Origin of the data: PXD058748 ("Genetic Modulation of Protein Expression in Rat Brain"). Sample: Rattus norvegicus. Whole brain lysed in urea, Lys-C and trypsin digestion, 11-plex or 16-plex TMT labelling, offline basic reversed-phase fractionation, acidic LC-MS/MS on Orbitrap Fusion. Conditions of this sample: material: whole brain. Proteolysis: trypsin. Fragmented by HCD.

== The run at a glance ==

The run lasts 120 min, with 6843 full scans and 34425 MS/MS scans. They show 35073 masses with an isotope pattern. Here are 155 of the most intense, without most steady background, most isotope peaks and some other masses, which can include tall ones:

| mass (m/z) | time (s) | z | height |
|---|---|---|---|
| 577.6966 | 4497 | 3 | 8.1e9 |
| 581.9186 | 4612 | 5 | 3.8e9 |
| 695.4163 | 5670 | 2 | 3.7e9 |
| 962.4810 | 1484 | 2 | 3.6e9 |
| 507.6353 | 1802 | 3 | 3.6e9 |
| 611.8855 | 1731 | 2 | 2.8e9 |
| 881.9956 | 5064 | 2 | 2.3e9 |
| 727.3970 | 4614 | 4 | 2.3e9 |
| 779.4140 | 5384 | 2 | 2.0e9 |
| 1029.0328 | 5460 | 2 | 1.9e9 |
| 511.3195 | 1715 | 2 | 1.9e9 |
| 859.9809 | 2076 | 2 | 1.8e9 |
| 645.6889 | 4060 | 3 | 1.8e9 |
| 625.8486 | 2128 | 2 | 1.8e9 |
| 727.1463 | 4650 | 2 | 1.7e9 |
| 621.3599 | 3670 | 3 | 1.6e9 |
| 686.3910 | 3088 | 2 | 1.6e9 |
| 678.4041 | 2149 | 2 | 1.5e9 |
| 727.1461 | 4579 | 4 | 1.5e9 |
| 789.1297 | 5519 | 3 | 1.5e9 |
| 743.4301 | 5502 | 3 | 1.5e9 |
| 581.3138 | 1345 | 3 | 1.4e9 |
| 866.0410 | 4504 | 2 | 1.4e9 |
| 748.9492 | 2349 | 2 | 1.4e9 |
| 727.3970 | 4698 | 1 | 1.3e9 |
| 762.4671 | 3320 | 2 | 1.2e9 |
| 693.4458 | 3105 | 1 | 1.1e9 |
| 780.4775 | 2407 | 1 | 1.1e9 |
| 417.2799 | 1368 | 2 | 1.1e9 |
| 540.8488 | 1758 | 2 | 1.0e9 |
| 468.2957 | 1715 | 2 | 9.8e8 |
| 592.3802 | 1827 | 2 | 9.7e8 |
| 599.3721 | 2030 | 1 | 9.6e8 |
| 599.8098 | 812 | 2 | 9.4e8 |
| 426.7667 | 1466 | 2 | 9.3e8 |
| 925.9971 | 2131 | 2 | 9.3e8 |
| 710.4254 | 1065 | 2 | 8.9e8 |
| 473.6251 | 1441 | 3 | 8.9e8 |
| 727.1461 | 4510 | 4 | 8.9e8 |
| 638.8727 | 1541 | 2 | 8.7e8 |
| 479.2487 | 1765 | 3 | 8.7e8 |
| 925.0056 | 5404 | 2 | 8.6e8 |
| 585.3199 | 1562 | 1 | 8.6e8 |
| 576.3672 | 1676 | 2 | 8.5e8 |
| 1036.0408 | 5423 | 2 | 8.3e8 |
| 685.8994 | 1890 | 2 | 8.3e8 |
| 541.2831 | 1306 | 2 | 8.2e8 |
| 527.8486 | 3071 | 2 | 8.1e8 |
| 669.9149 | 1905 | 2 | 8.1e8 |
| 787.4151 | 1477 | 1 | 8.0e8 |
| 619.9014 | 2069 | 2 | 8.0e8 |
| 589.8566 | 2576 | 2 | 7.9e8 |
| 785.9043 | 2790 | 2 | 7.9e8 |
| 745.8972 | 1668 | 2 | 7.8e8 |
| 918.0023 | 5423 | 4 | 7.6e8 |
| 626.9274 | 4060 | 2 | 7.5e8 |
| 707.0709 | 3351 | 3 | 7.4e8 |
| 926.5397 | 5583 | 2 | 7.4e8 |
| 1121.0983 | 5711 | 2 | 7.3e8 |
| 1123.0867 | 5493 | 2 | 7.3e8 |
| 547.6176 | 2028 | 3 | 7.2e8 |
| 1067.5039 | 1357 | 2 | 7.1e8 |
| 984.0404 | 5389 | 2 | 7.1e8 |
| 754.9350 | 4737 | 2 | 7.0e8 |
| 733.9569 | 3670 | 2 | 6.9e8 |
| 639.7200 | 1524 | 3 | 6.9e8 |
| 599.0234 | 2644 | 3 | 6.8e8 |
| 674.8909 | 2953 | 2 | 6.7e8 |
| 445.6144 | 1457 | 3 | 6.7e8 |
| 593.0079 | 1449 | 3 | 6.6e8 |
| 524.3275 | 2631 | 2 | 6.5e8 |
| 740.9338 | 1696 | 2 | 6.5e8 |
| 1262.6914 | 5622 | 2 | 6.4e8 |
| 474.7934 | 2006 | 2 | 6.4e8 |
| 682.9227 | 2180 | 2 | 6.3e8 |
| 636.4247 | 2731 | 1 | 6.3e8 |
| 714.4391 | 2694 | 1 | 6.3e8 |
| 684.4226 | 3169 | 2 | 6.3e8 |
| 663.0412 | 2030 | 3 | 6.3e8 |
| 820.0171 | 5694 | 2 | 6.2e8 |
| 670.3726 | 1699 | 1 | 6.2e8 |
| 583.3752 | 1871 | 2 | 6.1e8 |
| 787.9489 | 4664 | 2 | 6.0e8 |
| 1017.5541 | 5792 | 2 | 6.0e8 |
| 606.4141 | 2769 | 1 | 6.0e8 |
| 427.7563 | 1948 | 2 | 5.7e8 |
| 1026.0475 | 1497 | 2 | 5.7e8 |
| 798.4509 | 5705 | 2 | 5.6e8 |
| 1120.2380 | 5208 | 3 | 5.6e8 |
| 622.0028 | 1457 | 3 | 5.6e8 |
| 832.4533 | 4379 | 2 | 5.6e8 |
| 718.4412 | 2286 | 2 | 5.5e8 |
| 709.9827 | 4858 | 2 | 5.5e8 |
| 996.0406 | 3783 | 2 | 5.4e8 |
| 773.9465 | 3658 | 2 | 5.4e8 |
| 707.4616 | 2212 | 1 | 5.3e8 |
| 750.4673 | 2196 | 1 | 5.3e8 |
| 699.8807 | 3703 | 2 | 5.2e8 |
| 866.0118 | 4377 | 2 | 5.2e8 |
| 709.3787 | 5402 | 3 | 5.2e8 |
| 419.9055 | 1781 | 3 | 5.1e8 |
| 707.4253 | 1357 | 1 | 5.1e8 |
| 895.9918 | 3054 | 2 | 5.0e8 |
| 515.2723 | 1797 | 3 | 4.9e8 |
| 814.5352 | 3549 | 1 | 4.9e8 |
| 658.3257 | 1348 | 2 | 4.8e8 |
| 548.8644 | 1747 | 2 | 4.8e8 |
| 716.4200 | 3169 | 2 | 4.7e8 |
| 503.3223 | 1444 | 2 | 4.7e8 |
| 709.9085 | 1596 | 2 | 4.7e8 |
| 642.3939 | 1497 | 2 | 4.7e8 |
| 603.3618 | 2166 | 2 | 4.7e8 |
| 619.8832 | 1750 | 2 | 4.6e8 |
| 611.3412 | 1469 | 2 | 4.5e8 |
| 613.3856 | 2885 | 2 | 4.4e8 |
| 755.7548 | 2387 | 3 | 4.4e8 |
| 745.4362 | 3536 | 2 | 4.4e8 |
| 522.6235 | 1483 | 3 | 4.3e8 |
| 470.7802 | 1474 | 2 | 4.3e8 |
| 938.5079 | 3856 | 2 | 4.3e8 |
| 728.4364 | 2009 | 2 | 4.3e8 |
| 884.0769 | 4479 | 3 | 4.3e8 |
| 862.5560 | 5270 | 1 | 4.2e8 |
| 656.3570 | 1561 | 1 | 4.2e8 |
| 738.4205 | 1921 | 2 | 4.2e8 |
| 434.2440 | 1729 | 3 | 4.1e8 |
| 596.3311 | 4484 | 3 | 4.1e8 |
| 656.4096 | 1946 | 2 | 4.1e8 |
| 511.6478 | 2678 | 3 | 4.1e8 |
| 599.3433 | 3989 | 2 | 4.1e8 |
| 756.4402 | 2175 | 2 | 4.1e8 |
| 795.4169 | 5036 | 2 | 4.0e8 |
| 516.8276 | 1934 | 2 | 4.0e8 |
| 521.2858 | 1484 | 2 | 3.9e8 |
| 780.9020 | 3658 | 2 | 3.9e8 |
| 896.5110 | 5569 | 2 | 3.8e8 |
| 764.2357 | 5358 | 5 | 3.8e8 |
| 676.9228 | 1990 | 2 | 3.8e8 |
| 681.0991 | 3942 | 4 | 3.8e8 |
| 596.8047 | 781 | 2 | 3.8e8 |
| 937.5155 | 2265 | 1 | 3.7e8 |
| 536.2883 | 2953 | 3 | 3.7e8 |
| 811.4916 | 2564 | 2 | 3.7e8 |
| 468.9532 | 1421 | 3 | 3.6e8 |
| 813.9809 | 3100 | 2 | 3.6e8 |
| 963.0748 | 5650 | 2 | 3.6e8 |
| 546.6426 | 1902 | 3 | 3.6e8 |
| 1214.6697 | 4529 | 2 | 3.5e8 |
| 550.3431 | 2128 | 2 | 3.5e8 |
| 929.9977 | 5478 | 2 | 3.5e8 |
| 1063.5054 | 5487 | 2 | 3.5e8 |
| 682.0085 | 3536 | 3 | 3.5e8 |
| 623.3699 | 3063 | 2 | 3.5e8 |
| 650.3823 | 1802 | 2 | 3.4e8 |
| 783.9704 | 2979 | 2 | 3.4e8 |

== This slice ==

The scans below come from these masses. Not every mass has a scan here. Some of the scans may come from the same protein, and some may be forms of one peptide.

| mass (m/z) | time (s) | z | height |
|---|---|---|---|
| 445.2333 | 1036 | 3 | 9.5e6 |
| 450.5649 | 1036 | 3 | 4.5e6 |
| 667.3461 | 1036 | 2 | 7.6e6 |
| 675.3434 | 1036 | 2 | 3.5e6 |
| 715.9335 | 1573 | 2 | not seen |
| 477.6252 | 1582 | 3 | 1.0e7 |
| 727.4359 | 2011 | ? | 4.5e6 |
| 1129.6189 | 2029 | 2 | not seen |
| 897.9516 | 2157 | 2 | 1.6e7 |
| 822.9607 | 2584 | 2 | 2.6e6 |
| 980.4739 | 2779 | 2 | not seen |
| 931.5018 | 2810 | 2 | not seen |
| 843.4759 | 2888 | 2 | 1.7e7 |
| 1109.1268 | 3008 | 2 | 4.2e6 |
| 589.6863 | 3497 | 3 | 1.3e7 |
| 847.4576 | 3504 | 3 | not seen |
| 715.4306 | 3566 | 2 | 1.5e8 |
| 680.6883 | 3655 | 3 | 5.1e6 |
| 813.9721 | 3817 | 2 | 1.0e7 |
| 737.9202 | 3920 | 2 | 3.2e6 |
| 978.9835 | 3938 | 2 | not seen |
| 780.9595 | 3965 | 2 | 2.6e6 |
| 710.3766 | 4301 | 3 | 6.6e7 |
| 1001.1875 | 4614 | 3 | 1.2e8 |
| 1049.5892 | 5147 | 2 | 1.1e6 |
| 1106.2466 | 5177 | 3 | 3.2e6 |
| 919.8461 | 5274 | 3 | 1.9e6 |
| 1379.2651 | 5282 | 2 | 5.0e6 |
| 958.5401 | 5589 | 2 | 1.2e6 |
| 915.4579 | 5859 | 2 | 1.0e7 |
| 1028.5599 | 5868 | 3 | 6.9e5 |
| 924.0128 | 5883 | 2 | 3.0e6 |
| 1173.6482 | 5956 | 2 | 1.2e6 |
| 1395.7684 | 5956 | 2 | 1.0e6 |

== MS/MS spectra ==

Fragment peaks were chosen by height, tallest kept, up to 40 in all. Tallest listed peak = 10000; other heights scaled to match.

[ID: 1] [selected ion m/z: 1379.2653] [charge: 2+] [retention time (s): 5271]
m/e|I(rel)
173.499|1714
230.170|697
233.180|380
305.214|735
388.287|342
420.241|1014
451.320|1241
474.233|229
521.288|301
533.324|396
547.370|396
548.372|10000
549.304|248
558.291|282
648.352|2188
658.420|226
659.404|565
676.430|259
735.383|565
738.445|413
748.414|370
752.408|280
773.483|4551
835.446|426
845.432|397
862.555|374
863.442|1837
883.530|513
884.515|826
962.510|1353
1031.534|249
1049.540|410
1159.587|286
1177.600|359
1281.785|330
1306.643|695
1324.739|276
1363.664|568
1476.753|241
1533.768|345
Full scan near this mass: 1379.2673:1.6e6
Fragment matches:
mz,ion
451.32,y1
548.37,y2
676.43,y3
773.48,y4
1281.79,y9
420.24,b1
533.32,b2
648.35,b3
735.38,b4
863.44,b5
962.51,b6
1049.54,b7
1177.60,b8
1306.64,b9
1363.66,b10
1476.75,b11
1533.77,b12
658.42,y3-H2O
659.40,y3-NH3
884.52,y5-NH3
845.43,b5-H2O
1031.53,b7-H2O
1159.59,b8-H2O
835.45,a5
305.21,intact tag
Possible sequences:
1. [TMTpro]-DLDSQVSQEGLGPLLQPQPK[TMTpro]: firm, 99%
From: HCLS1-associated protein X-1 (Hax1, Q7TSE9)

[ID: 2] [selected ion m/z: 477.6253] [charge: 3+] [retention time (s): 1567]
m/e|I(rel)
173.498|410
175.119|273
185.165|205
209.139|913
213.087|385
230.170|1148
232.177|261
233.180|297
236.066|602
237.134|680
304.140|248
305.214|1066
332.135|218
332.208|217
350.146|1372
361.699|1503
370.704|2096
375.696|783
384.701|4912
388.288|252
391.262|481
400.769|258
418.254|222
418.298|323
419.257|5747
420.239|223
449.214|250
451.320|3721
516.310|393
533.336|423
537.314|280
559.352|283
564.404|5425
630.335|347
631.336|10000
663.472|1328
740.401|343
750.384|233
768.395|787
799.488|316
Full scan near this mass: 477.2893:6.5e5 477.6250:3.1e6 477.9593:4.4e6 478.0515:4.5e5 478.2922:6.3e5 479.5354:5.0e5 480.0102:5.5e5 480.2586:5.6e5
Fragment matches:
mz,ion
451.32,y1
564.40,y2
663.47,y3
400.77,y4^2
419.26,b1
516.31,b2
631.34,b3
768.40,b4
384.70,b4^2
750.38,b4-H2O
375.70,b4-H2O^2
391.26,a1
740.40,a4
209.14,int. HV-CO
213.09,int. PD
237.13,int. HV
350.15,int. PDH
449.21,int. PDHV
305.21,intact tag
Possible sequences:
1. [TMTpro]-NPDHVLK[TMTpro]: firm, 99%
From: Microtubule-actin cross-linking factor 1 (Macf1, D3ZHV2)

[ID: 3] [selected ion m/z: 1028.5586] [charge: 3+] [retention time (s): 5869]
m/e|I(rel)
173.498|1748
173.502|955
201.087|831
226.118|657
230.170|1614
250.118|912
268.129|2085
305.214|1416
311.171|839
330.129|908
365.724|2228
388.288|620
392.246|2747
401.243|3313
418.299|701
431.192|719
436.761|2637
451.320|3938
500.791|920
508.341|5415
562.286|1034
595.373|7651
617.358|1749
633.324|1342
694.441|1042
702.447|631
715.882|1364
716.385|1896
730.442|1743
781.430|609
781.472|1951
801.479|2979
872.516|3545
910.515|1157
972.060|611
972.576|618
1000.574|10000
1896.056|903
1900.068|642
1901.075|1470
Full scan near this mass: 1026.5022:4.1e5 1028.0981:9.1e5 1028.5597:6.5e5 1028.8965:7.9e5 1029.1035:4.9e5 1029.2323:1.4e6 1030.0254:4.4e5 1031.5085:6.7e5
Fragment matches:
mz,ion
451.32,y1
508.34,y2
595.37,y3
694.44,y4
781.47,y5
910.52,y6
392.25,b1
617.36,b3
730.44,b4
801.48,b5
872.52,b6
1000.57,b7
702.45,a4
972.58,a7
201.09,int. AE
226.12,int. PQ
330.13,int. AEE
562.29,int. PSTYL
633.32,int. PSTYLA
305.21,intact tag
Possible sequences:
1. [TMTpro]-SPQLAAQPSTYLAVAEELESVSGK[TMTpro]: firm, 99%
From: Retinol dehydrogenase 13 (Rdh13, A0ABK0LU16)

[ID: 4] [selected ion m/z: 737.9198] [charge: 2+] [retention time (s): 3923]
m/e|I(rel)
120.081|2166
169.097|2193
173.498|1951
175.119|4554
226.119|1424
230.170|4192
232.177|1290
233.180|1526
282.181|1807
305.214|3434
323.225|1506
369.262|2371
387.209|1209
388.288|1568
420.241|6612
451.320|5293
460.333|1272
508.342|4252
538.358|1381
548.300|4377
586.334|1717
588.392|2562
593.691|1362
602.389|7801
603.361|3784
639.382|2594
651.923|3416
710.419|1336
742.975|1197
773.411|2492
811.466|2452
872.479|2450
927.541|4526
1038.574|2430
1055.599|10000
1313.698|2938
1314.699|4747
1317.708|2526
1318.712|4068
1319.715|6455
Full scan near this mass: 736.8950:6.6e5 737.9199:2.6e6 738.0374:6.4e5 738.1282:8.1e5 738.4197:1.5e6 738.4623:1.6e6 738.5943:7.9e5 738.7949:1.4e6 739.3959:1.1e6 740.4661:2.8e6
Fragment matches:
mz,ion
175.12,y1
603.36,y5
927.54,y8
1055.60,y9
420.24,b1
548.30,b2
773.41,b4
872.48,b5
586.33,y5-NH3
1038.57,y9-NH3
282.18,int. PAI
120.08,imm. F
305.21,intact tag
Possible sequences:
1. [TMTpro]-DQPQVPAIFR: firm, 99%
From: Arylamine N-acetyltransferase 2 (Nat2, P50298) (or a close relative)

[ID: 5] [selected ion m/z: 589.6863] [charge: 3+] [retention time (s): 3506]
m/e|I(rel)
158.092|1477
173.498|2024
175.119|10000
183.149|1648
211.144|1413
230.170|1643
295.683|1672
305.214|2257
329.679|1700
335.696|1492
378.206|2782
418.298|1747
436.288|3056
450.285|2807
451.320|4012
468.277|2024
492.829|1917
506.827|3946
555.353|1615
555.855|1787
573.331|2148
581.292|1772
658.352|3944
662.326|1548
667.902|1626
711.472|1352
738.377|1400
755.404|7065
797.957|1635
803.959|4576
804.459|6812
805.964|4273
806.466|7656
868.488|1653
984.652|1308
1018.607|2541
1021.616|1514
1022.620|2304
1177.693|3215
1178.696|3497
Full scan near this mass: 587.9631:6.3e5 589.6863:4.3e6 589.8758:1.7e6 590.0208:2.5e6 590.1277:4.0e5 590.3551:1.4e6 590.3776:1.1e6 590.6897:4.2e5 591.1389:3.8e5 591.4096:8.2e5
Fragment matches:
mz,ion
175.12,y1
658.35,y6
329.68,y6^2
755.40,y7
378.21,y7^2
868.49,y8
1177.69,y11
295.68,b2^2
450.29,b5^2
506.83,b6^2
555.35,b7^2
158.09,y1-NH3
738.38,y7-NH3
573.33,b2-NH3
335.70,b3-NH3^2
183.15,int. PL-CO
211.14,int. PL
581.29,int. PPIASD
305.21,intact tag
555.86,b7^2+i
1178.70,y11+i
Possible sequences:
1. [TMTpro]-ERPLVIPPIASDR: good, 90%
From: Coiled-coil domain containing 92 (Ccdc92, A0ABK0LGU1)

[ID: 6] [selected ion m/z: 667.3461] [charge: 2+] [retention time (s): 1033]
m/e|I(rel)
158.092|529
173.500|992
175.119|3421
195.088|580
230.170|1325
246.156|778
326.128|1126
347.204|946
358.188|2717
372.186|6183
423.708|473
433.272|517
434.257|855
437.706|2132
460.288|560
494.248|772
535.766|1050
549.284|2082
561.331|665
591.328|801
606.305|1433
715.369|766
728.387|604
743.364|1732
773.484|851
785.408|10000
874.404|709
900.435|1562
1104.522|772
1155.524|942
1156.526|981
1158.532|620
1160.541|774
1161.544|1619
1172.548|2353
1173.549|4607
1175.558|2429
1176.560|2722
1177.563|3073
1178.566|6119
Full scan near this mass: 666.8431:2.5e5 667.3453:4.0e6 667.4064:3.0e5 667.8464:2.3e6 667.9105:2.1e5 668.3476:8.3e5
Fragment matches:
mz,ion
175.12,y1
246.16,y2
347.20,y3
460.29,y4
591.33,y5
728.39,y6
785.41,y7
900.44,y8
434.26,b1
549.28,b2
606.31,b3
743.36,b4
372.19,b4^2
874.40,b5
437.71,b5^2
494.25,b6^2
158.09,y1-NH3
535.77,b7-H2O^2
715.37,a4
195.09,int. GH
326.13,int. GHM
Possible sequences:
1. [TMTpro]-EDGHMITAR: firm, 99%
From: Mitochondrial amidoxime reducing component 2 (Mtarc2, O88994)

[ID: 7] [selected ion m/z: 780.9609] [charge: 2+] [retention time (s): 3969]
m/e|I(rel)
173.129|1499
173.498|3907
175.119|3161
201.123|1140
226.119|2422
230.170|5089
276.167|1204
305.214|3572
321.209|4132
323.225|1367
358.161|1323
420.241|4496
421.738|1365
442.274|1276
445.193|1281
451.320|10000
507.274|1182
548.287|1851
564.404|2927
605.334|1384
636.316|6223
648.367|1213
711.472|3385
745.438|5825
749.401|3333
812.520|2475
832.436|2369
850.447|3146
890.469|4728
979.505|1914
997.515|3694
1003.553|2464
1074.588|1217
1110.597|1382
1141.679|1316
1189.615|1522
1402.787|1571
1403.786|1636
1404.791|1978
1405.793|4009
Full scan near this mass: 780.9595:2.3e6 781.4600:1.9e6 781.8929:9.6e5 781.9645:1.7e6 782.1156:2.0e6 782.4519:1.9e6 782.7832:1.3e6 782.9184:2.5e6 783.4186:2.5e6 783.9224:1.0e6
Fragment matches:
mz,ion
451.32,y1
564.40,y2
711.47,y3
812.52,y4
1141.68,y7
420.24,b1
507.27,b2
636.32,b3
749.40,b4
850.45,b5
997.52,b6
1110.60,b7
832.44,b5-H2O
979.51,b6-H2O
305.21,intact tag
Possible sequences:
1. [TMTpro]-DSEITFIK[TMTpro]: firm, 99%
From: Complement C5 (C5, P08650)

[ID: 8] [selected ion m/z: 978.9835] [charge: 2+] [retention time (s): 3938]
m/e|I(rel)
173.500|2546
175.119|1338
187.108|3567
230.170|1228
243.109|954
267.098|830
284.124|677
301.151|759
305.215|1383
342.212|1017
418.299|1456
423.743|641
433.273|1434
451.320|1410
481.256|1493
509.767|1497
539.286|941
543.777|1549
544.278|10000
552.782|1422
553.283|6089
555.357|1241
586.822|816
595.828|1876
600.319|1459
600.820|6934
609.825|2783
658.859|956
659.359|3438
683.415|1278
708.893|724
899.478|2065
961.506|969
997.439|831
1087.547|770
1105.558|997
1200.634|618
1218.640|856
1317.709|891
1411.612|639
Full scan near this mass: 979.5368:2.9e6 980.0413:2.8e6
Fragment matches:
mz,ion
175.12,y1
997.44,y7
1411.61,y11
433.27,b1
305.22,intact tag
Possible sequences:
1. [TMTpro]-QIGEIDEQIEC[Carbamidomethyl]YR: good, 90%
From: Zinc finger protein 830 (Znf830, Q3MHS2)

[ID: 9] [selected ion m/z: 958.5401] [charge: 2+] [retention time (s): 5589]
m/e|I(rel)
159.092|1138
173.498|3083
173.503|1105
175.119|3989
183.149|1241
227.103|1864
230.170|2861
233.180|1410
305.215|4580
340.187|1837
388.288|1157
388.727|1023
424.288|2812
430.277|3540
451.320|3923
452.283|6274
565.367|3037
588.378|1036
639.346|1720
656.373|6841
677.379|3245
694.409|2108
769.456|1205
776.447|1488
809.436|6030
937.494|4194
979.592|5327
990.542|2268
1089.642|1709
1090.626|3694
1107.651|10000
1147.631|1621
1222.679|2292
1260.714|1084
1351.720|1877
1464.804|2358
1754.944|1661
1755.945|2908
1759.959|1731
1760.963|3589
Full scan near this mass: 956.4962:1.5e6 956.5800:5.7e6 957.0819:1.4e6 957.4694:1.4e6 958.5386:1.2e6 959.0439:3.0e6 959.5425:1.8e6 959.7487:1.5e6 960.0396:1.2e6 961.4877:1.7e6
Fragment matches:
mz,ion
175.12,y1
430.28,y4
656.37,y6
769.46,y7
979.59,y9
1107.65,y10
1222.68,y11
1351.72,y12
1464.80,y13
452.28,b1
565.37,b2
694.41,b3
809.44,b4
937.49,b5
1147.63,b7
1260.71,b8
639.35,y6-NH3
1089.64,y10-H2O
1090.63,y10-NH3
424.29,a1
227.10,int. PE
340.19,int. IPE
305.22,intact tag
Possible sequences:
1. [TMTpro]-FLEDQPIIPELAAR: firm, 99%
From: Anoctamin (Ano8, A0A8I6GCQ3)

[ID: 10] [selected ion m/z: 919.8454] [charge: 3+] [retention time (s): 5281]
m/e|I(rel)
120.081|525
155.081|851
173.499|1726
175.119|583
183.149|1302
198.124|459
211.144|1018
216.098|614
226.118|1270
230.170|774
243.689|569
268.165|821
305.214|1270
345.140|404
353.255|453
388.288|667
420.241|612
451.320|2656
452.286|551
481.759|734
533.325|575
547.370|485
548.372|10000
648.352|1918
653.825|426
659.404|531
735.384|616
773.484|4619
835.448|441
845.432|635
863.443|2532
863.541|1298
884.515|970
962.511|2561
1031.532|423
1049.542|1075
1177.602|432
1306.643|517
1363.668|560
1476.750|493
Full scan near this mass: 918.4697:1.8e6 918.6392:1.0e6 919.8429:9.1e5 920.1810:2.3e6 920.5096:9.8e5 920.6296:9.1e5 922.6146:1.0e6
Same neutral mass as scan 1, at another charge and at about the same time. Recurring here: scan 1's b7, b8, b9, b10, b11, y1, y2 and y4.
Fragment matches:
mz,ion
451.32,y1
548.37,y2
773.48,y4
420.24,b1
533.33,b2
648.35,b3
735.38,b4
863.44,b5
962.51,b6
1049.54,b7
1177.60,b8
1306.64,b9
1363.67,b10
1476.75,b11
659.40,y3-NH3
884.52,y5-NH3
845.43,b5-H2O
1031.53,b7-H2O
835.45,a5
155.08,int. GP
183.15,int. PL-CO
198.12,int. QP-CO
211.14,int. PL
216.10,int. SQ
226.12,int. QP
268.17,int. LGP
345.14,int. SQE
452.29,int. PLLQ
305.21,intact tag
Possible sequences:
1. [TMTpro]-DLDSQVSQEGLGPLLQPQPK[TMTpro]: firm, 99%
From: HCLS1-associated protein X-1 (Hax1, Q7TSE9)

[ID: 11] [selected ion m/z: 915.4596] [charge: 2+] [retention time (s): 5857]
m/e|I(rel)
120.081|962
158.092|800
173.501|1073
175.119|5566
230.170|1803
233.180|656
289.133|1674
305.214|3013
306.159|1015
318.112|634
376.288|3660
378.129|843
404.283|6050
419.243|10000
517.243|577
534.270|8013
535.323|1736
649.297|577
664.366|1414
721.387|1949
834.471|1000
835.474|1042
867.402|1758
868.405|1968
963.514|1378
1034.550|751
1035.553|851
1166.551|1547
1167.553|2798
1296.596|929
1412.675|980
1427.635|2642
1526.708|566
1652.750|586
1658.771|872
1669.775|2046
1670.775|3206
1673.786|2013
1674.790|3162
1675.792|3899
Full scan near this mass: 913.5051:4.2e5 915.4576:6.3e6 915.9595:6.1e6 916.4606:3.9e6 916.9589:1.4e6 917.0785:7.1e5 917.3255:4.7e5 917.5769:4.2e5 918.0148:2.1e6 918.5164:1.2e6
Fragment matches:
mz,ion
175.12,y1
306.16,y2
419.24,y3
534.27,y4
649.30,y5
867.40,y7
1166.55,y10
404.28,b1
535.32,b2
664.37,b3
721.39,b4
834.47,b5
963.51,b6
1034.55,b7
158.09,y1-NH3
289.13,y2-NH3
517.24,y4-NH3
376.29,a1
318.11,int. MEG
378.13,int. FDD
120.08,imm. F
305.21,intact tag
835.47,b5+i
1035.55,b7+i
Possible sequences:
1. [TMTpro]-VMEGLEAFDDLMR: firm, 99%
From: Prostaglandin E synthase 2 (Ptges2, D4AE56)

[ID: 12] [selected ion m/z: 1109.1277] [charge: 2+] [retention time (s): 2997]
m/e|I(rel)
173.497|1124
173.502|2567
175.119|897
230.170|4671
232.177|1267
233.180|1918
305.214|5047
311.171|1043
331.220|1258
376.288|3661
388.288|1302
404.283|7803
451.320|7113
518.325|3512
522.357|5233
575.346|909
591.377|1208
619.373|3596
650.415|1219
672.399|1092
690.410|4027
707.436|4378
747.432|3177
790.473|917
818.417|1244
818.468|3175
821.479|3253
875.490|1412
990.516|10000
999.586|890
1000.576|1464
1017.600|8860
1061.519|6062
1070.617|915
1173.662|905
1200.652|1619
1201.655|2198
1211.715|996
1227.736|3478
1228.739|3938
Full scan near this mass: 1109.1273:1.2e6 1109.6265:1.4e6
Fragment matches:
mz,ion
451.32,y1
522.36,y2
650.42,y3
707.44,y4
821.48,y5
1017.60,y7
1227.74,y9
404.28,b1
518.33,b2
619.37,b3
690.41,b4
747.43,b5
818.47,b6
875.49,b7
990.52,b8
1200.65,b10
1000.58,y7-NH3
672.40,b4-H2O
376.29,a1
591.38,a3
790.47,a6
311.17,int. PVN
305.21,intact tag
1201.66,b10+i
1228.74,y9+i
Possible sequences:
1. [TMTpro]-VNTAGAGDPLPVNGQAK[TMTpro]: firm, 99%
From: Golgi resident protein GCP60 (Acbd3, A6JGH4)

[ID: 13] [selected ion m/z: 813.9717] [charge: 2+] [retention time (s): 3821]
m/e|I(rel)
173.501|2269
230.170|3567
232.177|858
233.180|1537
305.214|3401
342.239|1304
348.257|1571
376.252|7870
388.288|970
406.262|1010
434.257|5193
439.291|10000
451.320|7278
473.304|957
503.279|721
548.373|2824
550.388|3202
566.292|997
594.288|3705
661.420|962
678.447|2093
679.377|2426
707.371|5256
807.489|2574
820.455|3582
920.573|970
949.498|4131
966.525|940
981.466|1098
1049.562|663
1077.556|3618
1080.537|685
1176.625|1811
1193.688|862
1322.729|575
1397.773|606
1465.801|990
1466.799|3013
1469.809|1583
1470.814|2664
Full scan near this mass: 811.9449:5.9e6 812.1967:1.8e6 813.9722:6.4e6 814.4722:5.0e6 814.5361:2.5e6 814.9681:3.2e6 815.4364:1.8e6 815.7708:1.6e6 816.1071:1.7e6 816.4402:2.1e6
Fragment matches:
mz,ion
451.32,y1
550.39,y2
678.45,y3
807.49,y4
920.57,y5
1193.69,y7
434.26,b1
594.29,b2
707.37,b3
820.46,b4
949.50,b5
1077.56,b6
1176.63,b7
661.42,y3-NH3
406.26,a1
566.29,a2
679.38,a3
1049.56,a6
305.21,intact tag
Possible sequences:
1. [TMTpro]-EC[Carbamidomethyl]LLEQVK[TMTpro]: firm, 99%
From: LRR binding FLII interacting protein 1 (Lrrfip1, A0A8I6A6Y5)

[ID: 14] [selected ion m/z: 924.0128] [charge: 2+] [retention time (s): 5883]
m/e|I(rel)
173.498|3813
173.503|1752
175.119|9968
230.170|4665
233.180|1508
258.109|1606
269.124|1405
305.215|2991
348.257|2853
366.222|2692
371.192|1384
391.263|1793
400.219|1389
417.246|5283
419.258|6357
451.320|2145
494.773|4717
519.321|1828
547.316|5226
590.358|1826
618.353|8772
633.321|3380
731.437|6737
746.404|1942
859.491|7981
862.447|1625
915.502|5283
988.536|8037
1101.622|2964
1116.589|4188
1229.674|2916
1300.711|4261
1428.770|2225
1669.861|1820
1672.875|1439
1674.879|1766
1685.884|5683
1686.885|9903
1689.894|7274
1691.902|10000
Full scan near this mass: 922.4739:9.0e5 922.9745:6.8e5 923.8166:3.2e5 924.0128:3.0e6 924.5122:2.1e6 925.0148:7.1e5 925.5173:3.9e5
Fragment matches:
mz,ion
175.12,y1
417.25,y3
633.32,y5
746.40,y6
494.77,y8^2
1116.59,y9
1229.67,y10
1300.71,y11
1428.77,y12
419.26,b1
547.32,b2
618.35,b3
731.44,b4
859.49,b5
988.54,b6
1101.62,b7
400.22,y3-NH3
391.26,a1
519.32,a2
590.36,a3
915.50,precursor-NH3^2
258.11,int. QE
371.19,int. LQE
305.22,intact tag
Possible sequences:
1. [TMTpro]-NQALQELISELER: firm, 99%
From: E3 ubiquitin-protein ligase TRIM21 (Trim21, D4ACF2)

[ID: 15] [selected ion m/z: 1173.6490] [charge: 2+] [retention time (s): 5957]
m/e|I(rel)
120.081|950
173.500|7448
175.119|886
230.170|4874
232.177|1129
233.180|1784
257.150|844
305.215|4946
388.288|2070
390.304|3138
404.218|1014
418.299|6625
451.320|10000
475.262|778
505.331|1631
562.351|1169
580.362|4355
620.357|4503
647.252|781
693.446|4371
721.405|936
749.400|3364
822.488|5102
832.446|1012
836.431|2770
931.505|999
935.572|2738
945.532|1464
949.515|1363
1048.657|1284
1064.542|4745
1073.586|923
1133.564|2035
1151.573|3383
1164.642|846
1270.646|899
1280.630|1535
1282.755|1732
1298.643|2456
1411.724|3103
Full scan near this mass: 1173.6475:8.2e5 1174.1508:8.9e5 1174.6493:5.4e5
Fragment matches:
mz,ion
451.32,y1
580.36,y2
693.45,y3
822.49,y4
935.57,y5
1048.66,y6
1282.76,y8
418.30,b1
505.33,b2
620.36,b3
749.40,b4
836.43,b5
949.52,b6
1064.54,b7
1151.57,b8
1298.64,b9
1411.72,b10
562.35,y2-H2O
931.51,b6-H2O
1133.56,b8-H2O
1280.63,b9-H2O
390.30,a1
721.41,a4
1270.65,a9
1164.64,precursor-H2O^2
120.08,imm. F
305.22,intact tag
Possible sequences:
1. [TMTpro]-LSDESLDSFLIELEK[TMTpro]: firm, 99%
From: Fam91a1 protein (Fam91a1, B2RYP3)

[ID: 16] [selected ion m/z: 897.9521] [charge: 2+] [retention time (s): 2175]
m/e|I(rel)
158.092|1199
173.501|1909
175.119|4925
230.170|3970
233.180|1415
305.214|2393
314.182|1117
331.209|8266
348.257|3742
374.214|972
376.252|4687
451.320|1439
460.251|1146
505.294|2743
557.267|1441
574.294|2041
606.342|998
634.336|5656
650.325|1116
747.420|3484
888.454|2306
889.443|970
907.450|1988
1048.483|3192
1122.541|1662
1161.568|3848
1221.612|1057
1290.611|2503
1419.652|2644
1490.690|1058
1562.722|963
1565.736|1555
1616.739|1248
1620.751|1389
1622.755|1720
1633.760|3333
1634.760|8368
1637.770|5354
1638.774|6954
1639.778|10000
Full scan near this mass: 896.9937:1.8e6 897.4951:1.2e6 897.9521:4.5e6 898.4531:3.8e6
Fragment matches:
mz,ion
175.12,y1
331.21,y3
460.25,y4
574.29,y5
888.45,y8
1048.48,y9
1161.57,y10
1290.61,y11
1419.65,y12
376.25,b1
505.29,b2
634.34,b3
747.42,b4
907.45,b5
1122.54,b7
1221.61,b8
158.09,y1-NH3
314.18,y3-NH3
557.27,y5-NH3
348.26,a1
606.34,a3
889.44,precursor-NH3^2
305.21,intact tag
Possible sequences:
1. [TMTpro]-AEELC[Carbamidomethyl]SQVNEGVR: firm, 99%
From: Intersectin 2 (Itsn2, A0A8I6A8K6)

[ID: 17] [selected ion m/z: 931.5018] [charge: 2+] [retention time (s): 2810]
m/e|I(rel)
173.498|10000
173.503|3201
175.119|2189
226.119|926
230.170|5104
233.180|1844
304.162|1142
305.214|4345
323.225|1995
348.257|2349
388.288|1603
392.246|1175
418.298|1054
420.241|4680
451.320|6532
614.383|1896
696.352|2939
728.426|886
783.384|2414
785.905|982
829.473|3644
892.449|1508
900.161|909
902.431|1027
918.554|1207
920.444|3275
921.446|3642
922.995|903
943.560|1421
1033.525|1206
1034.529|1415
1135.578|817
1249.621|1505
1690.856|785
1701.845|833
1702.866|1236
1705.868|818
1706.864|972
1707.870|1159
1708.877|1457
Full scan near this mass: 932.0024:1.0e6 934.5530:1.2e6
Fragment matches:
mz,ion
451.32,y1
614.38,y2
728.43,y3
829.47,y4
420.24,b1
696.35,b3
783.38,b4
920.44,b5
1033.53,b6
902.43,b5-H2O
392.25,a1
892.45,a5
923.00,precursor-NH3^2
305.21,intact tag
921.45,b5+i
1034.53,b6+i
Possible sequences:
1. [TMTpro]-DFESHITNYK[TMTpro]: firm, 99%
From: Eukaryotic translation initiation factor 3 subunit C (Eif3c, B5DFC8)

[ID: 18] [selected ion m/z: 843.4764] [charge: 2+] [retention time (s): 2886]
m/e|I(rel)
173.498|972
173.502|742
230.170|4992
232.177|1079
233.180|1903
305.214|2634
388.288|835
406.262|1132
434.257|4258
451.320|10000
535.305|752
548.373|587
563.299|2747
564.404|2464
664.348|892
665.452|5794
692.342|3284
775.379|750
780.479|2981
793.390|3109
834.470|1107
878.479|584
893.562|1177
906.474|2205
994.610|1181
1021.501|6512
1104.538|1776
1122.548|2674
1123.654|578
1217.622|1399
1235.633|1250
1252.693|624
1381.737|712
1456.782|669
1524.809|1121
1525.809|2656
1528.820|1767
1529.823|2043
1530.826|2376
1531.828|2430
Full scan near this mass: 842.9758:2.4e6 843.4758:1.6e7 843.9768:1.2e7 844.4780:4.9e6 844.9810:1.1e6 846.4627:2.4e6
Fragment matches:
mz,ion
451.32,y1
564.40,y2
665.45,y3
780.48,y4
893.56,y5
994.61,y6
1123.65,y7
1252.69,y8
434.26,b1
563.30,b2
692.34,b3
793.39,b4
906.47,b5
1021.50,b6
1122.55,b7
1235.63,b8
775.38,b4-H2O
1104.54,b7-H2O
1217.62,b8-H2O
406.26,a1
535.31,a2
664.35,a3
878.48,a5
834.47,precursor-H2O^2
305.21,intact tag
Possible sequences:
1. [TMTpro]-EEETLDTIK[TMTpro]: firm, 99%
From: RNA helicase (Ddx19a, Q68FX3)

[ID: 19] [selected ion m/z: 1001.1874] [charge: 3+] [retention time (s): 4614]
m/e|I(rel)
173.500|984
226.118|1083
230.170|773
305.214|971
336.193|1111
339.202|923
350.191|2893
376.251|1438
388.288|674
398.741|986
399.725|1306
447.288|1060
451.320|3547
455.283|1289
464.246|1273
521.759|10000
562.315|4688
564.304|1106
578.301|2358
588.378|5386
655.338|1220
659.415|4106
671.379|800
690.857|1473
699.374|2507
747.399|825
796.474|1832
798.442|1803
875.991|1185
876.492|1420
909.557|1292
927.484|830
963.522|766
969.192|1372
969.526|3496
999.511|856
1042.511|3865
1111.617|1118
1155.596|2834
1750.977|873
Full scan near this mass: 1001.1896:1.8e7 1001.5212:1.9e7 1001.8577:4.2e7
Fragment matches:
mz,ion
451.32,y1
564.30,y7^2
305.21,intact tag
Possible sequences:
1. [TMTpro]-STGSWSIEEVLFHPNYDINGK[TMTpro]: tentative, 60%
2. [TMTpro]-YRNLNC[Carbamidomethyl]EAGSLLC[Carbamidomethyl]HRGHHAK[TMTpro]: speculative, 5%
3. anything else: speculative, 35%
From: Complement factor B (Cfb, A6KTL9), if the peptide is right

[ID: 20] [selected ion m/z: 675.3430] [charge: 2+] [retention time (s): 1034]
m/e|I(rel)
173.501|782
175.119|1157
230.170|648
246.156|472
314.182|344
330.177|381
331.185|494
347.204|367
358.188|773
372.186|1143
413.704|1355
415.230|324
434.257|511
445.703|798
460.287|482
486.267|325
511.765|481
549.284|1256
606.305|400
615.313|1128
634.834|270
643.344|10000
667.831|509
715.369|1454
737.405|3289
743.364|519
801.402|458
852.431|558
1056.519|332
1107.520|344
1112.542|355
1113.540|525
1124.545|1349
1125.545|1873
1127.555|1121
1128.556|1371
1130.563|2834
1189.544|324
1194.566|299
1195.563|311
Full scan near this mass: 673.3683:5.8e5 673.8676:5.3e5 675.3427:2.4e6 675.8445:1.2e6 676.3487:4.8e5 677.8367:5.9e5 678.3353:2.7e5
Against scan 6, this peptide measures about 15.99 Da heavier. Recurring here: scan 6's b2, b3, b4, b4^2, y1, y2, y3 and y4. Moved by the same mass, divided by the ion's charge: that scan's b5^2 to 445.70, y7 to 801.40.
Fragment matches:
mz,ion
175.12,y1
246.16,y2
347.20,y3
460.29,y4
801.40,y7
434.26,b1
549.28,b2
606.31,b3
743.36,b4
372.19,b4^2
445.70,b5^2
330.18,y3-NH3
737.41,y7-CH4SO
852.43,y8-CH4SO
715.37,a4
643.34,precursor-CH4SO^2
Possible sequences:
1. [TMTpro]-EDGHM[Oxidation]ITAR: firm, 99%
From: Mitochondrial amidoxime reducing component 2 (Mtarc2, O88994)

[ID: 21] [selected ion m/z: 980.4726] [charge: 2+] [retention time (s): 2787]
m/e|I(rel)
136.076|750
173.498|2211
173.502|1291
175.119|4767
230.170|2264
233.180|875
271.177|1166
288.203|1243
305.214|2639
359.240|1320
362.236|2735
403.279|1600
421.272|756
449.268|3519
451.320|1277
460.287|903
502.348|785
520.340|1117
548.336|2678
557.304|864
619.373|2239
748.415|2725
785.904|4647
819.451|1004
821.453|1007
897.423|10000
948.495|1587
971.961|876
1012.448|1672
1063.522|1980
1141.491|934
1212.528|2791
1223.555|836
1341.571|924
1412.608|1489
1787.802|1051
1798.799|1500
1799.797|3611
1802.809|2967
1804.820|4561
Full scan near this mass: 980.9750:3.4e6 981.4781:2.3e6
Fragment matches:
mz,ion
175.12,y1
288.20,y2
359.24,y3
460.29,y4
897.42,y7
1012.45,y8
1141.49,y9
1212.53,y10
1341.57,y11
1412.61,y12
362.24,b1
449.27,b2
548.34,b3
619.37,b4
748.42,b5
819.45,b6
948.50,b7
1063.52,b8
1223.56,b9
271.18,y2-NH3
557.30,y5-NH3
421.27,a2
520.34,a3
971.96,precursor-NH3^2
136.08,imm. Y
305.21,intact tag
Possible sequences:
1. [TMTpro]-GSVAEAEDC[Carbamidomethyl]YNTALR: firm, 99%
From: UDP-N-acetylglucosamine--peptide N-acetylglucosaminyltransferase 110 kDa subunit (Ogt, P56558)

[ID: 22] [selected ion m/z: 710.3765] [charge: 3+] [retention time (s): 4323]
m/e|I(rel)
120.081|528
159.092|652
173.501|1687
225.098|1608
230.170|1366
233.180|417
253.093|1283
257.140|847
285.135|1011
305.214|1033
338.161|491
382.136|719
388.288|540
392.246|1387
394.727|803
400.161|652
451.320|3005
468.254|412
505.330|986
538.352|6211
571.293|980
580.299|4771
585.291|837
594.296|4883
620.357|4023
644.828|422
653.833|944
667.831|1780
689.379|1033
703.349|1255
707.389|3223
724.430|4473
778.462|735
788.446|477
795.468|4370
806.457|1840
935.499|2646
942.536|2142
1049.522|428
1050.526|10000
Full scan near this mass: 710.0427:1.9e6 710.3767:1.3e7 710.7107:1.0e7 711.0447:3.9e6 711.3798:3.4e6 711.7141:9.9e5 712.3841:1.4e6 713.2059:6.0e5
Fragment matches:
mz,ion
451.32,y1
538.35,y2
724.43,y4
795.47,y5
942.54,y6
707.39,y4-NH3
120.08,imm. F
Possible sequences:
1. [TMTpro]-NYFFVDPFADASK[TMTpro]: good, 90%
From: Eukaryotic translation initiation factor 1 (Eif1, A0ABK0KVZ2)

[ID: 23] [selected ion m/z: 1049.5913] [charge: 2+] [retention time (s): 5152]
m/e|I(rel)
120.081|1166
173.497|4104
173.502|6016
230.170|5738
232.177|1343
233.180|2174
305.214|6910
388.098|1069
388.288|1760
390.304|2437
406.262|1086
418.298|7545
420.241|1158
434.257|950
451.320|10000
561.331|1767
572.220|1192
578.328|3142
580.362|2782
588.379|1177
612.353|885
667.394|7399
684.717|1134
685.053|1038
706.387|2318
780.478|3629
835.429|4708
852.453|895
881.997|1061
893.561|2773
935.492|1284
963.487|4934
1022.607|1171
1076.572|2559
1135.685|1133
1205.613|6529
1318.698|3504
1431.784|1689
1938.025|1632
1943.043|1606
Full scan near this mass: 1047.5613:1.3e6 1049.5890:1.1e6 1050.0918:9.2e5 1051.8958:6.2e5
Fragment matches:
mz,ion
451.32,y1
580.36,y2
667.39,y3
780.48,y4
893.56,y5
1022.61,y6
1135.69,y7
418.30,b1
578.33,b2
706.39,b3
835.43,b4
963.49,b5
1076.57,b6
1205.61,b7
1318.70,b8
1431.78,b9
390.30,a1
935.49,a5
305.21,intact tag
Possible sequences:
1. [TMTpro]-LC[Carbamidomethyl]QEQLELLSEK[TMTpro]: firm, 99%
From: Caspase activity and apoptosis inhibitor 1 (Caap1, G3V6Y7)

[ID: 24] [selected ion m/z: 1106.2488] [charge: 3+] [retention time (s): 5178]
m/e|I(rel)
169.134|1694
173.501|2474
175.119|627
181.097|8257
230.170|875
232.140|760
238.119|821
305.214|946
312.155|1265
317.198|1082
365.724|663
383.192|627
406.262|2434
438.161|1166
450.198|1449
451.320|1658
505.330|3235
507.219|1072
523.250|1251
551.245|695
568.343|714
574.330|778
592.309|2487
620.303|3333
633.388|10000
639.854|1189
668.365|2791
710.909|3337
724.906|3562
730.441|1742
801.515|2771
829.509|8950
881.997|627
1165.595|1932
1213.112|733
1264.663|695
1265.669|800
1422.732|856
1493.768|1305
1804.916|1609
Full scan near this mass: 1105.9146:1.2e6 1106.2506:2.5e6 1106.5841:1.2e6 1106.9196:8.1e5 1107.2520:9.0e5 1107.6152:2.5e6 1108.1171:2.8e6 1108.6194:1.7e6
Fragment matches:
mz,ion
175.12,y1
232.14,y2
574.33,y5
1165.60,y10
1264.66,y11
1422.73,y13
1493.77,y14
1804.92,y17
406.26,b1
505.33,b2
633.39,b3
730.44,b4
829.51,b5
801.52,a5
312.16,int. PVD
383.19,int. PDGL
305.21,intact tag
1265.67,y11+i
Possible sequences:
1. [TMTpro]-TVQPVPM[Oxidation]GPDGLPVDASAVSNNYIQTLGR: good, 90%
From: Catenin delta 1 (Ctnnd1, A0ABK0LIE1)

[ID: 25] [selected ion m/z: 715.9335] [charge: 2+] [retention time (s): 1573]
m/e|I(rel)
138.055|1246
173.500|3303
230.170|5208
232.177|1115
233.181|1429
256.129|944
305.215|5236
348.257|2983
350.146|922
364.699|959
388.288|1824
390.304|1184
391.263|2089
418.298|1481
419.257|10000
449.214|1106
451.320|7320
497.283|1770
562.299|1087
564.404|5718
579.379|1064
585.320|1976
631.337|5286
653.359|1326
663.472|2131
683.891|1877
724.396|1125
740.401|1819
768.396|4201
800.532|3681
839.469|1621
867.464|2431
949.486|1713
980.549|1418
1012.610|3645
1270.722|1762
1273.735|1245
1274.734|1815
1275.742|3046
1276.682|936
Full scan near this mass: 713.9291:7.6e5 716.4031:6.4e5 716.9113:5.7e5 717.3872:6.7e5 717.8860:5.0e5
Same neutral mass as scan 2, in a different charge state and at about the same time. Recurring here: scan 2's b1, b3, b4, y1, y2 and y3.
Fragment matches:
mz,ion
451.32,y1
564.40,y2
663.47,y3
800.53,y4
1012.61,y6
419.26,b1
631.34,b3
768.40,b4
867.46,b5
980.55,b6
391.26,a1
740.40,a4
839.47,a5
350.15,int. PDH
449.21,int. PDHV
562.30,int. PDHVL
305.22,intact tag
Possible sequences:
1. [TMTpro]-NPDHVLK[TMTpro]: good, 95%
From: Microtubule-actin cross-linking factor 1 (Macf1, D3ZHV2)

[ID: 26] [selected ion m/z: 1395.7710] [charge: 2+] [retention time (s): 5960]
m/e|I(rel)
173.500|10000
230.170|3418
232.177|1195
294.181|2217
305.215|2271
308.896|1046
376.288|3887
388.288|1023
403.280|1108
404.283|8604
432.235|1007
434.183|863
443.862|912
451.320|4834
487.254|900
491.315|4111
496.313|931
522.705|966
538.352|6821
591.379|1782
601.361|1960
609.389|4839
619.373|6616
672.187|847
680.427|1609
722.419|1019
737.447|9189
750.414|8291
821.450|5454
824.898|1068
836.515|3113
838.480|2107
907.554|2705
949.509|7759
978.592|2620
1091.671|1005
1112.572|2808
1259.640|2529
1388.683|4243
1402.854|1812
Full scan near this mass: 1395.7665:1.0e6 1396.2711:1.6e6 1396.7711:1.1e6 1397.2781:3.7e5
Fragment matches:
mz,ion
451.32,y1
538.35,y2
609.39,y3
680.43,y4
737.45,y5
836.52,y6
907.55,y7
978.59,y8
1091.67,y9
1402.85,y12
404.28,b1
491.32,b2
619.37,b3
750.41,b4
821.45,b5
949.51,b6
1112.57,b7
1259.64,b8
1388.68,b9
601.36,b3-H2O
376.29,a1
591.38,a3
722.42,a4
487.25,int. FEPL
496.31,int. PLTLA
305.22,intact tag
Possible sequences:
1. [TMTpro]-VSQMAQYFEPLTLAAVGAASK[TMTpro]: firm, 99%
From: Talin 1 (Tln1, G3V852)

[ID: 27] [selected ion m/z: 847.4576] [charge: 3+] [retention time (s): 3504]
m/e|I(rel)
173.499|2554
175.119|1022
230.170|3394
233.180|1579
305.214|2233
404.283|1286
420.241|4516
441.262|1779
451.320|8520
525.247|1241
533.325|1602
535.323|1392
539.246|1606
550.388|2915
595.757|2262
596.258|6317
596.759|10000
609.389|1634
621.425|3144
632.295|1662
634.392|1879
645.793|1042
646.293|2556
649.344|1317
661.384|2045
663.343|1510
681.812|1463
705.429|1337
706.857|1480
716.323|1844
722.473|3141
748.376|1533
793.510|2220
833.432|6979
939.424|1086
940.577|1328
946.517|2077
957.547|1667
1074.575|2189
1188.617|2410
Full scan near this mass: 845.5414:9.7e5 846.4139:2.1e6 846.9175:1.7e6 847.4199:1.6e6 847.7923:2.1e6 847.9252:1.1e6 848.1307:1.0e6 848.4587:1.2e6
Fragment matches:
mz,ion
451.32,y1
550.39,y2
621.43,y3
722.47,y4
793.51,y5
940.58,y6
420.24,b1
533.33,b2
661.38,b3
833.43,b5
946.52,b6
1074.58,b7
1188.62,b8
663.34,b9^2
706.86,b10^2
748.38,b11-H2O^2
305.21,intact tag
Possible sequences:
1. [TMTpro]-DLQGDIQNHSTSFATAVK[TMTpro]: firm, 99%
From: Microtubule-actin cross-linking factor 1 (Macf1, D3ZHV2)

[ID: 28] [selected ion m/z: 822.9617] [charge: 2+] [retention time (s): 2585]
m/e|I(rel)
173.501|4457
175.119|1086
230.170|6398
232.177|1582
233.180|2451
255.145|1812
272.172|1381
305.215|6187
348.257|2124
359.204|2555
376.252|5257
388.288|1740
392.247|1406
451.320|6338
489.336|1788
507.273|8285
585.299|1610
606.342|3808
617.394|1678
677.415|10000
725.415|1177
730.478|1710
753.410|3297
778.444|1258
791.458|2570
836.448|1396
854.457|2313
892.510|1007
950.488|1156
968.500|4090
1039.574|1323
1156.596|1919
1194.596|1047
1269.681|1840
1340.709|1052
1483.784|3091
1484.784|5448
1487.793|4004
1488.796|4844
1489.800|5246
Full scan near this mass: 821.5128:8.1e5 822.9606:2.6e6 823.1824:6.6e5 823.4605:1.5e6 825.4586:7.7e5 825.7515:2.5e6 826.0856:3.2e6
Fragment matches:
mz,ion
451.32,y1
677.42,y3
791.46,y4
892.51,y5
1039.57,y6
392.25,b1
507.27,b2
606.34,b3
753.41,b4
854.46,b5
968.50,b6
1194.60,b8
836.45,b5-H2O
950.49,b6-H2O
725.42,a4
305.22,intact tag
Possible sequences:
1. [TMTpro]-SDVFTNPEK[TMTpro]: good, 90%
From: Exocyst complex component 5 (Exoc5, P97878)

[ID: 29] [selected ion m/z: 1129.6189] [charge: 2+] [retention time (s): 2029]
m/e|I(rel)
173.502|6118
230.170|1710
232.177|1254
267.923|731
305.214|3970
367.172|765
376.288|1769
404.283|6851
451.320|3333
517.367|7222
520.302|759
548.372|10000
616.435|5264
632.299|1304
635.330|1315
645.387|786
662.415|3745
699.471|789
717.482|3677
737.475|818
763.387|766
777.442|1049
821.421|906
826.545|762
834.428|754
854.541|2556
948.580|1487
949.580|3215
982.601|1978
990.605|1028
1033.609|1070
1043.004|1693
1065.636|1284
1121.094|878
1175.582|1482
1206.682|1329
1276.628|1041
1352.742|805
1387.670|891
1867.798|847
Fragment matches:
mz,ion
451.32,y1
548.37,y2
662.42,y3
777.44,y4
1175.58,y8
1276.63,y9
404.28,b1
517.37,b2
616.44,b3
717.48,b4
854.54,b5
982.60,b6
1352.74,b10
645.39,y3-NH3
1387.67,y10-NH3
699.47,b4-H2O
1065.64,b7-H2O
376.29,a1
826.55,a5
1121.09,precursor-NH3^2
367.17,int. THQ
305.21,intact tag
Possible sequences:
1. [TMTpro]-VLVTHQTGPDEDNPK[TMTpro]: firm, 99%
From: Plexin-A4 (Plxna4, D3ZES7)

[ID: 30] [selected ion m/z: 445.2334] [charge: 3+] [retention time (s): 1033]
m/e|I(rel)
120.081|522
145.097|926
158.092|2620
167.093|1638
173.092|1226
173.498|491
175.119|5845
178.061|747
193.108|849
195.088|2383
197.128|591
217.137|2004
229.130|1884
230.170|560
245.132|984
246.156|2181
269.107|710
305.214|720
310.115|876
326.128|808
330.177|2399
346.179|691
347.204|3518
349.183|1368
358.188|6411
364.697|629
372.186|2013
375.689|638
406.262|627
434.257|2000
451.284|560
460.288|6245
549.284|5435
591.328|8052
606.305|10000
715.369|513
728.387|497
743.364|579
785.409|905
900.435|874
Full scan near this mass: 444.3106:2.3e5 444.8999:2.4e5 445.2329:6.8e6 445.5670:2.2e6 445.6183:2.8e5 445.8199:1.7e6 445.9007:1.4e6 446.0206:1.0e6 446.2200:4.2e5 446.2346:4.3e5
Same neutral mass as scan 6, at another charge and at about the same time. The peaks in common include that scan's y1, y2, y3, y4, y5, y6, y7 and y8.
Fragment matches:
mz,ion
175.12,y1
246.16,y2
347.20,y3
460.29,y4
591.33,y5
728.39,y6
364.70,y6^2
785.41,y7
900.44,y8
434.26,b1
549.28,b2
606.31,b3
743.36,b4
372.19,b4^2
158.09,y1-NH3
229.13,y2-NH3
330.18,y3-NH3
406.26,a1
715.37,a4
145.10,int. TA-CO
167.09,int. GH-CO
173.09,int. TA
195.09,int. GH
217.14,int. MI-CO
245.13,int. MI
269.11,int. HM
310.12,int. DGH
326.13,int. GHM
346.18,int. MIT
305.21,intact tag
Possible sequences:
1. [TMTpro]-EDGHMITAR: firm, 99%
From: Mitochondrial amidoxime reducing component 2 (Mtarc2, O88994)

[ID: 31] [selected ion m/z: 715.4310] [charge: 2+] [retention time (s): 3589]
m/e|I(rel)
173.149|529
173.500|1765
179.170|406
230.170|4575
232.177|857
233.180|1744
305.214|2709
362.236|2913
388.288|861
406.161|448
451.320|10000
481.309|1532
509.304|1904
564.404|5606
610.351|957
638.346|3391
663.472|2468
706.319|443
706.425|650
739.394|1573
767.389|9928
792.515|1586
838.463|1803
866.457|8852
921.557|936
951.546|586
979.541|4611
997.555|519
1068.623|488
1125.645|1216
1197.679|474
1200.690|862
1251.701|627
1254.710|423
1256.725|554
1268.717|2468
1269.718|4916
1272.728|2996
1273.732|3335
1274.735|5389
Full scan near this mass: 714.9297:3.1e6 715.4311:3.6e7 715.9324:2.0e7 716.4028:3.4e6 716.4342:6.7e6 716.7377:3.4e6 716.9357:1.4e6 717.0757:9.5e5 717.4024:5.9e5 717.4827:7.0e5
Fragment matches:
mz,ion
451.32,y1
564.40,y2
663.47,y3
792.52,y4
921.56,y5
1068.62,y6
362.24,b1
509.30,b2
638.35,b3
767.39,b4
866.46,b5
979.54,b6
481.31,a2
610.35,a3
739.39,a4
838.46,a5
951.55,a6
706.43,precursor-H2O^2
406.16,int. FEE
305.21,intact tag
Possible sequences:
1. [TMTpro]-GFEEVIK[TMTpro]: firm, 99%
From: Mitochondrial import receptor subunit TOM70 (Tomm70, Q75Q39)

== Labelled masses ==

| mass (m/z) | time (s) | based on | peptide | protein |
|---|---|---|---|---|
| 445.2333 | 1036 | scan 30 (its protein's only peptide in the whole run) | [TMTpro]-EDGHMITAR | Mtarc2 (rests on one peptide) |
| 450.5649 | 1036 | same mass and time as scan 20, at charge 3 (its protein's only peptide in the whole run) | [TMTpro]-EDGHM[Oxidation]ITAR | Mtarc2 (rests on one peptide) |
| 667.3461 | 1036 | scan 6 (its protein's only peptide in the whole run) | [TMTpro]-EDGHMITAR | Mtarc2 (rests on one peptide) |
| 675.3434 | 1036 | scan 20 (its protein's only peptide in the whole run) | [TMTpro]-EDGHM[Oxidation]ITAR | Mtarc2 (rests on one peptide) |
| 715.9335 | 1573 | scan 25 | [TMTpro]-NPDHVLK[TMTpro] | Macf1 |
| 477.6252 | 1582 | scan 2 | [TMTpro]-NPDHVLK[TMTpro] | Macf1 |
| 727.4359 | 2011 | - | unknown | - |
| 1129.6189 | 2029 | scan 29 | [TMTpro]-VLVTHQTGPDEDNPK[TMTpro] | Plxna4 |
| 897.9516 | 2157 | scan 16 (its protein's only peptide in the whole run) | [TMTpro]-AEELC[Carbamidomethyl]SQVNEGVR | Itsn2 (rests on one peptide) |
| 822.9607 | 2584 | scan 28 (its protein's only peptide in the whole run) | [TMTpro]-SDVFTNPEK[TMTpro] | Exoc5 (rests on one peptide) |
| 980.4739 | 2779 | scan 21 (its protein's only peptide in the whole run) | [TMTpro]-GSVAEAEDC[Carbamidomethyl]YNTALR | Ogt (rests on one peptide) |
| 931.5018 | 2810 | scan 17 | [TMTpro]-DFESHITNYK[TMTpro] | Eif3c |
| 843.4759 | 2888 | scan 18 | [TMTpro]-EEETLDTIK[TMTpro] | Ddx19a |
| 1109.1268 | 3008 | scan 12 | [TMTpro]-VNTAGAGDPLPVNGQAK[TMTpro] | Acbd3 |
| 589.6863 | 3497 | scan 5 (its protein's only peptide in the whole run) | [TMTpro]-ERPLVIPPIASDR | Ccdc92 (rests on one peptide) |
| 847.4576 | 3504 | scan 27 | [TMTpro]-DLQGDIQNHSTSFATAVK[TMTpro] | Macf1 |
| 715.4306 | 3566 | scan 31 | [TMTpro]-GFEEVIK[TMTpro] | Tomm70 |
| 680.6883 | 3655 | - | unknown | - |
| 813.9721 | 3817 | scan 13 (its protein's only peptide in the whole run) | [TMTpro]-EC[Carbamidomethyl]LLEQVK[TMTpro] | Lrrfip1 (rests on one peptide) |
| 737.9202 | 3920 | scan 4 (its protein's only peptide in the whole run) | [TMTpro]-DQPQVPAIFR | Nat2 (or a close relative) (rests on one peptide) |
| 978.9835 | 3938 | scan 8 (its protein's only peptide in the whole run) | [TMTpro]-QIGEIDEQIEC[Carbamidomethyl]YR | Znf830 (rests on one peptide) |
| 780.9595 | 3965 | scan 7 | [TMTpro]-DSEITFIK[TMTpro] | C5 |
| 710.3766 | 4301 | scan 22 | [TMTpro]-NYFFVDPFADASK[TMTpro] | Eif1 |
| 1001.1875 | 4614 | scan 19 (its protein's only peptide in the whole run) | [TMTpro]-STGSWSIEEVLFHPNYDINGK[TMTpro] (uncertain) | Cfb, if the peptide is right (rests on one peptide) |
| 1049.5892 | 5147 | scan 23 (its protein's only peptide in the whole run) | [TMTpro]-LC[Carbamidomethyl]QEQLELLSEK[TMTpro] | Caap1 (rests on one peptide) |
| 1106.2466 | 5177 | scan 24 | [TMTpro]-TVQPVPM[Oxidation]GPDGLPVDASAVSNNYIQTLGR | Ctnnd1 |
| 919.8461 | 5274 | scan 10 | [TMTpro]-DLDSQVSQEGLGPLLQPQPK[TMTpro] | Hax1 |
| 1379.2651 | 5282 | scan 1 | [TMTpro]-DLDSQVSQEGLGPLLQPQPK[TMTpro] | Hax1 |
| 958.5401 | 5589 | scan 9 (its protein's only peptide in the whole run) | [TMTpro]-FLEDQPIIPELAAR | Ano8 (rests on one peptide) |
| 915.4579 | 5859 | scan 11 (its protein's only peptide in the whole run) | [TMTpro]-VMEGLEAFDDLMR | Ptges2 (rests on one peptide) |
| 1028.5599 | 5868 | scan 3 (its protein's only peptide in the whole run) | [TMTpro]-SPQLAAQPSTYLAVAEELESVSGK[TMTpro] | Rdh13 (rests on one peptide) |
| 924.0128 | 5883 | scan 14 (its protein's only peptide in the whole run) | [TMTpro]-NQALQELISELER | Trim21 (rests on one peptide) |
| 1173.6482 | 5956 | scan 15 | [TMTpro]-LSDESLDSFLIELEK[TMTpro] | Fam91a1 |
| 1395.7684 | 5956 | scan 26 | [TMTpro]-VSQMAQYFEPLTLAAVGAASK[TMTpro] | Tln1 |

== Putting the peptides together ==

- Scans 2, 25 and 27: 2 peptides of Microtubule-actin cross-linking factor 1 (Macf1, D3ZHV2). These scans cover residues 862-868 and 1594-1611 of its 5430 residues.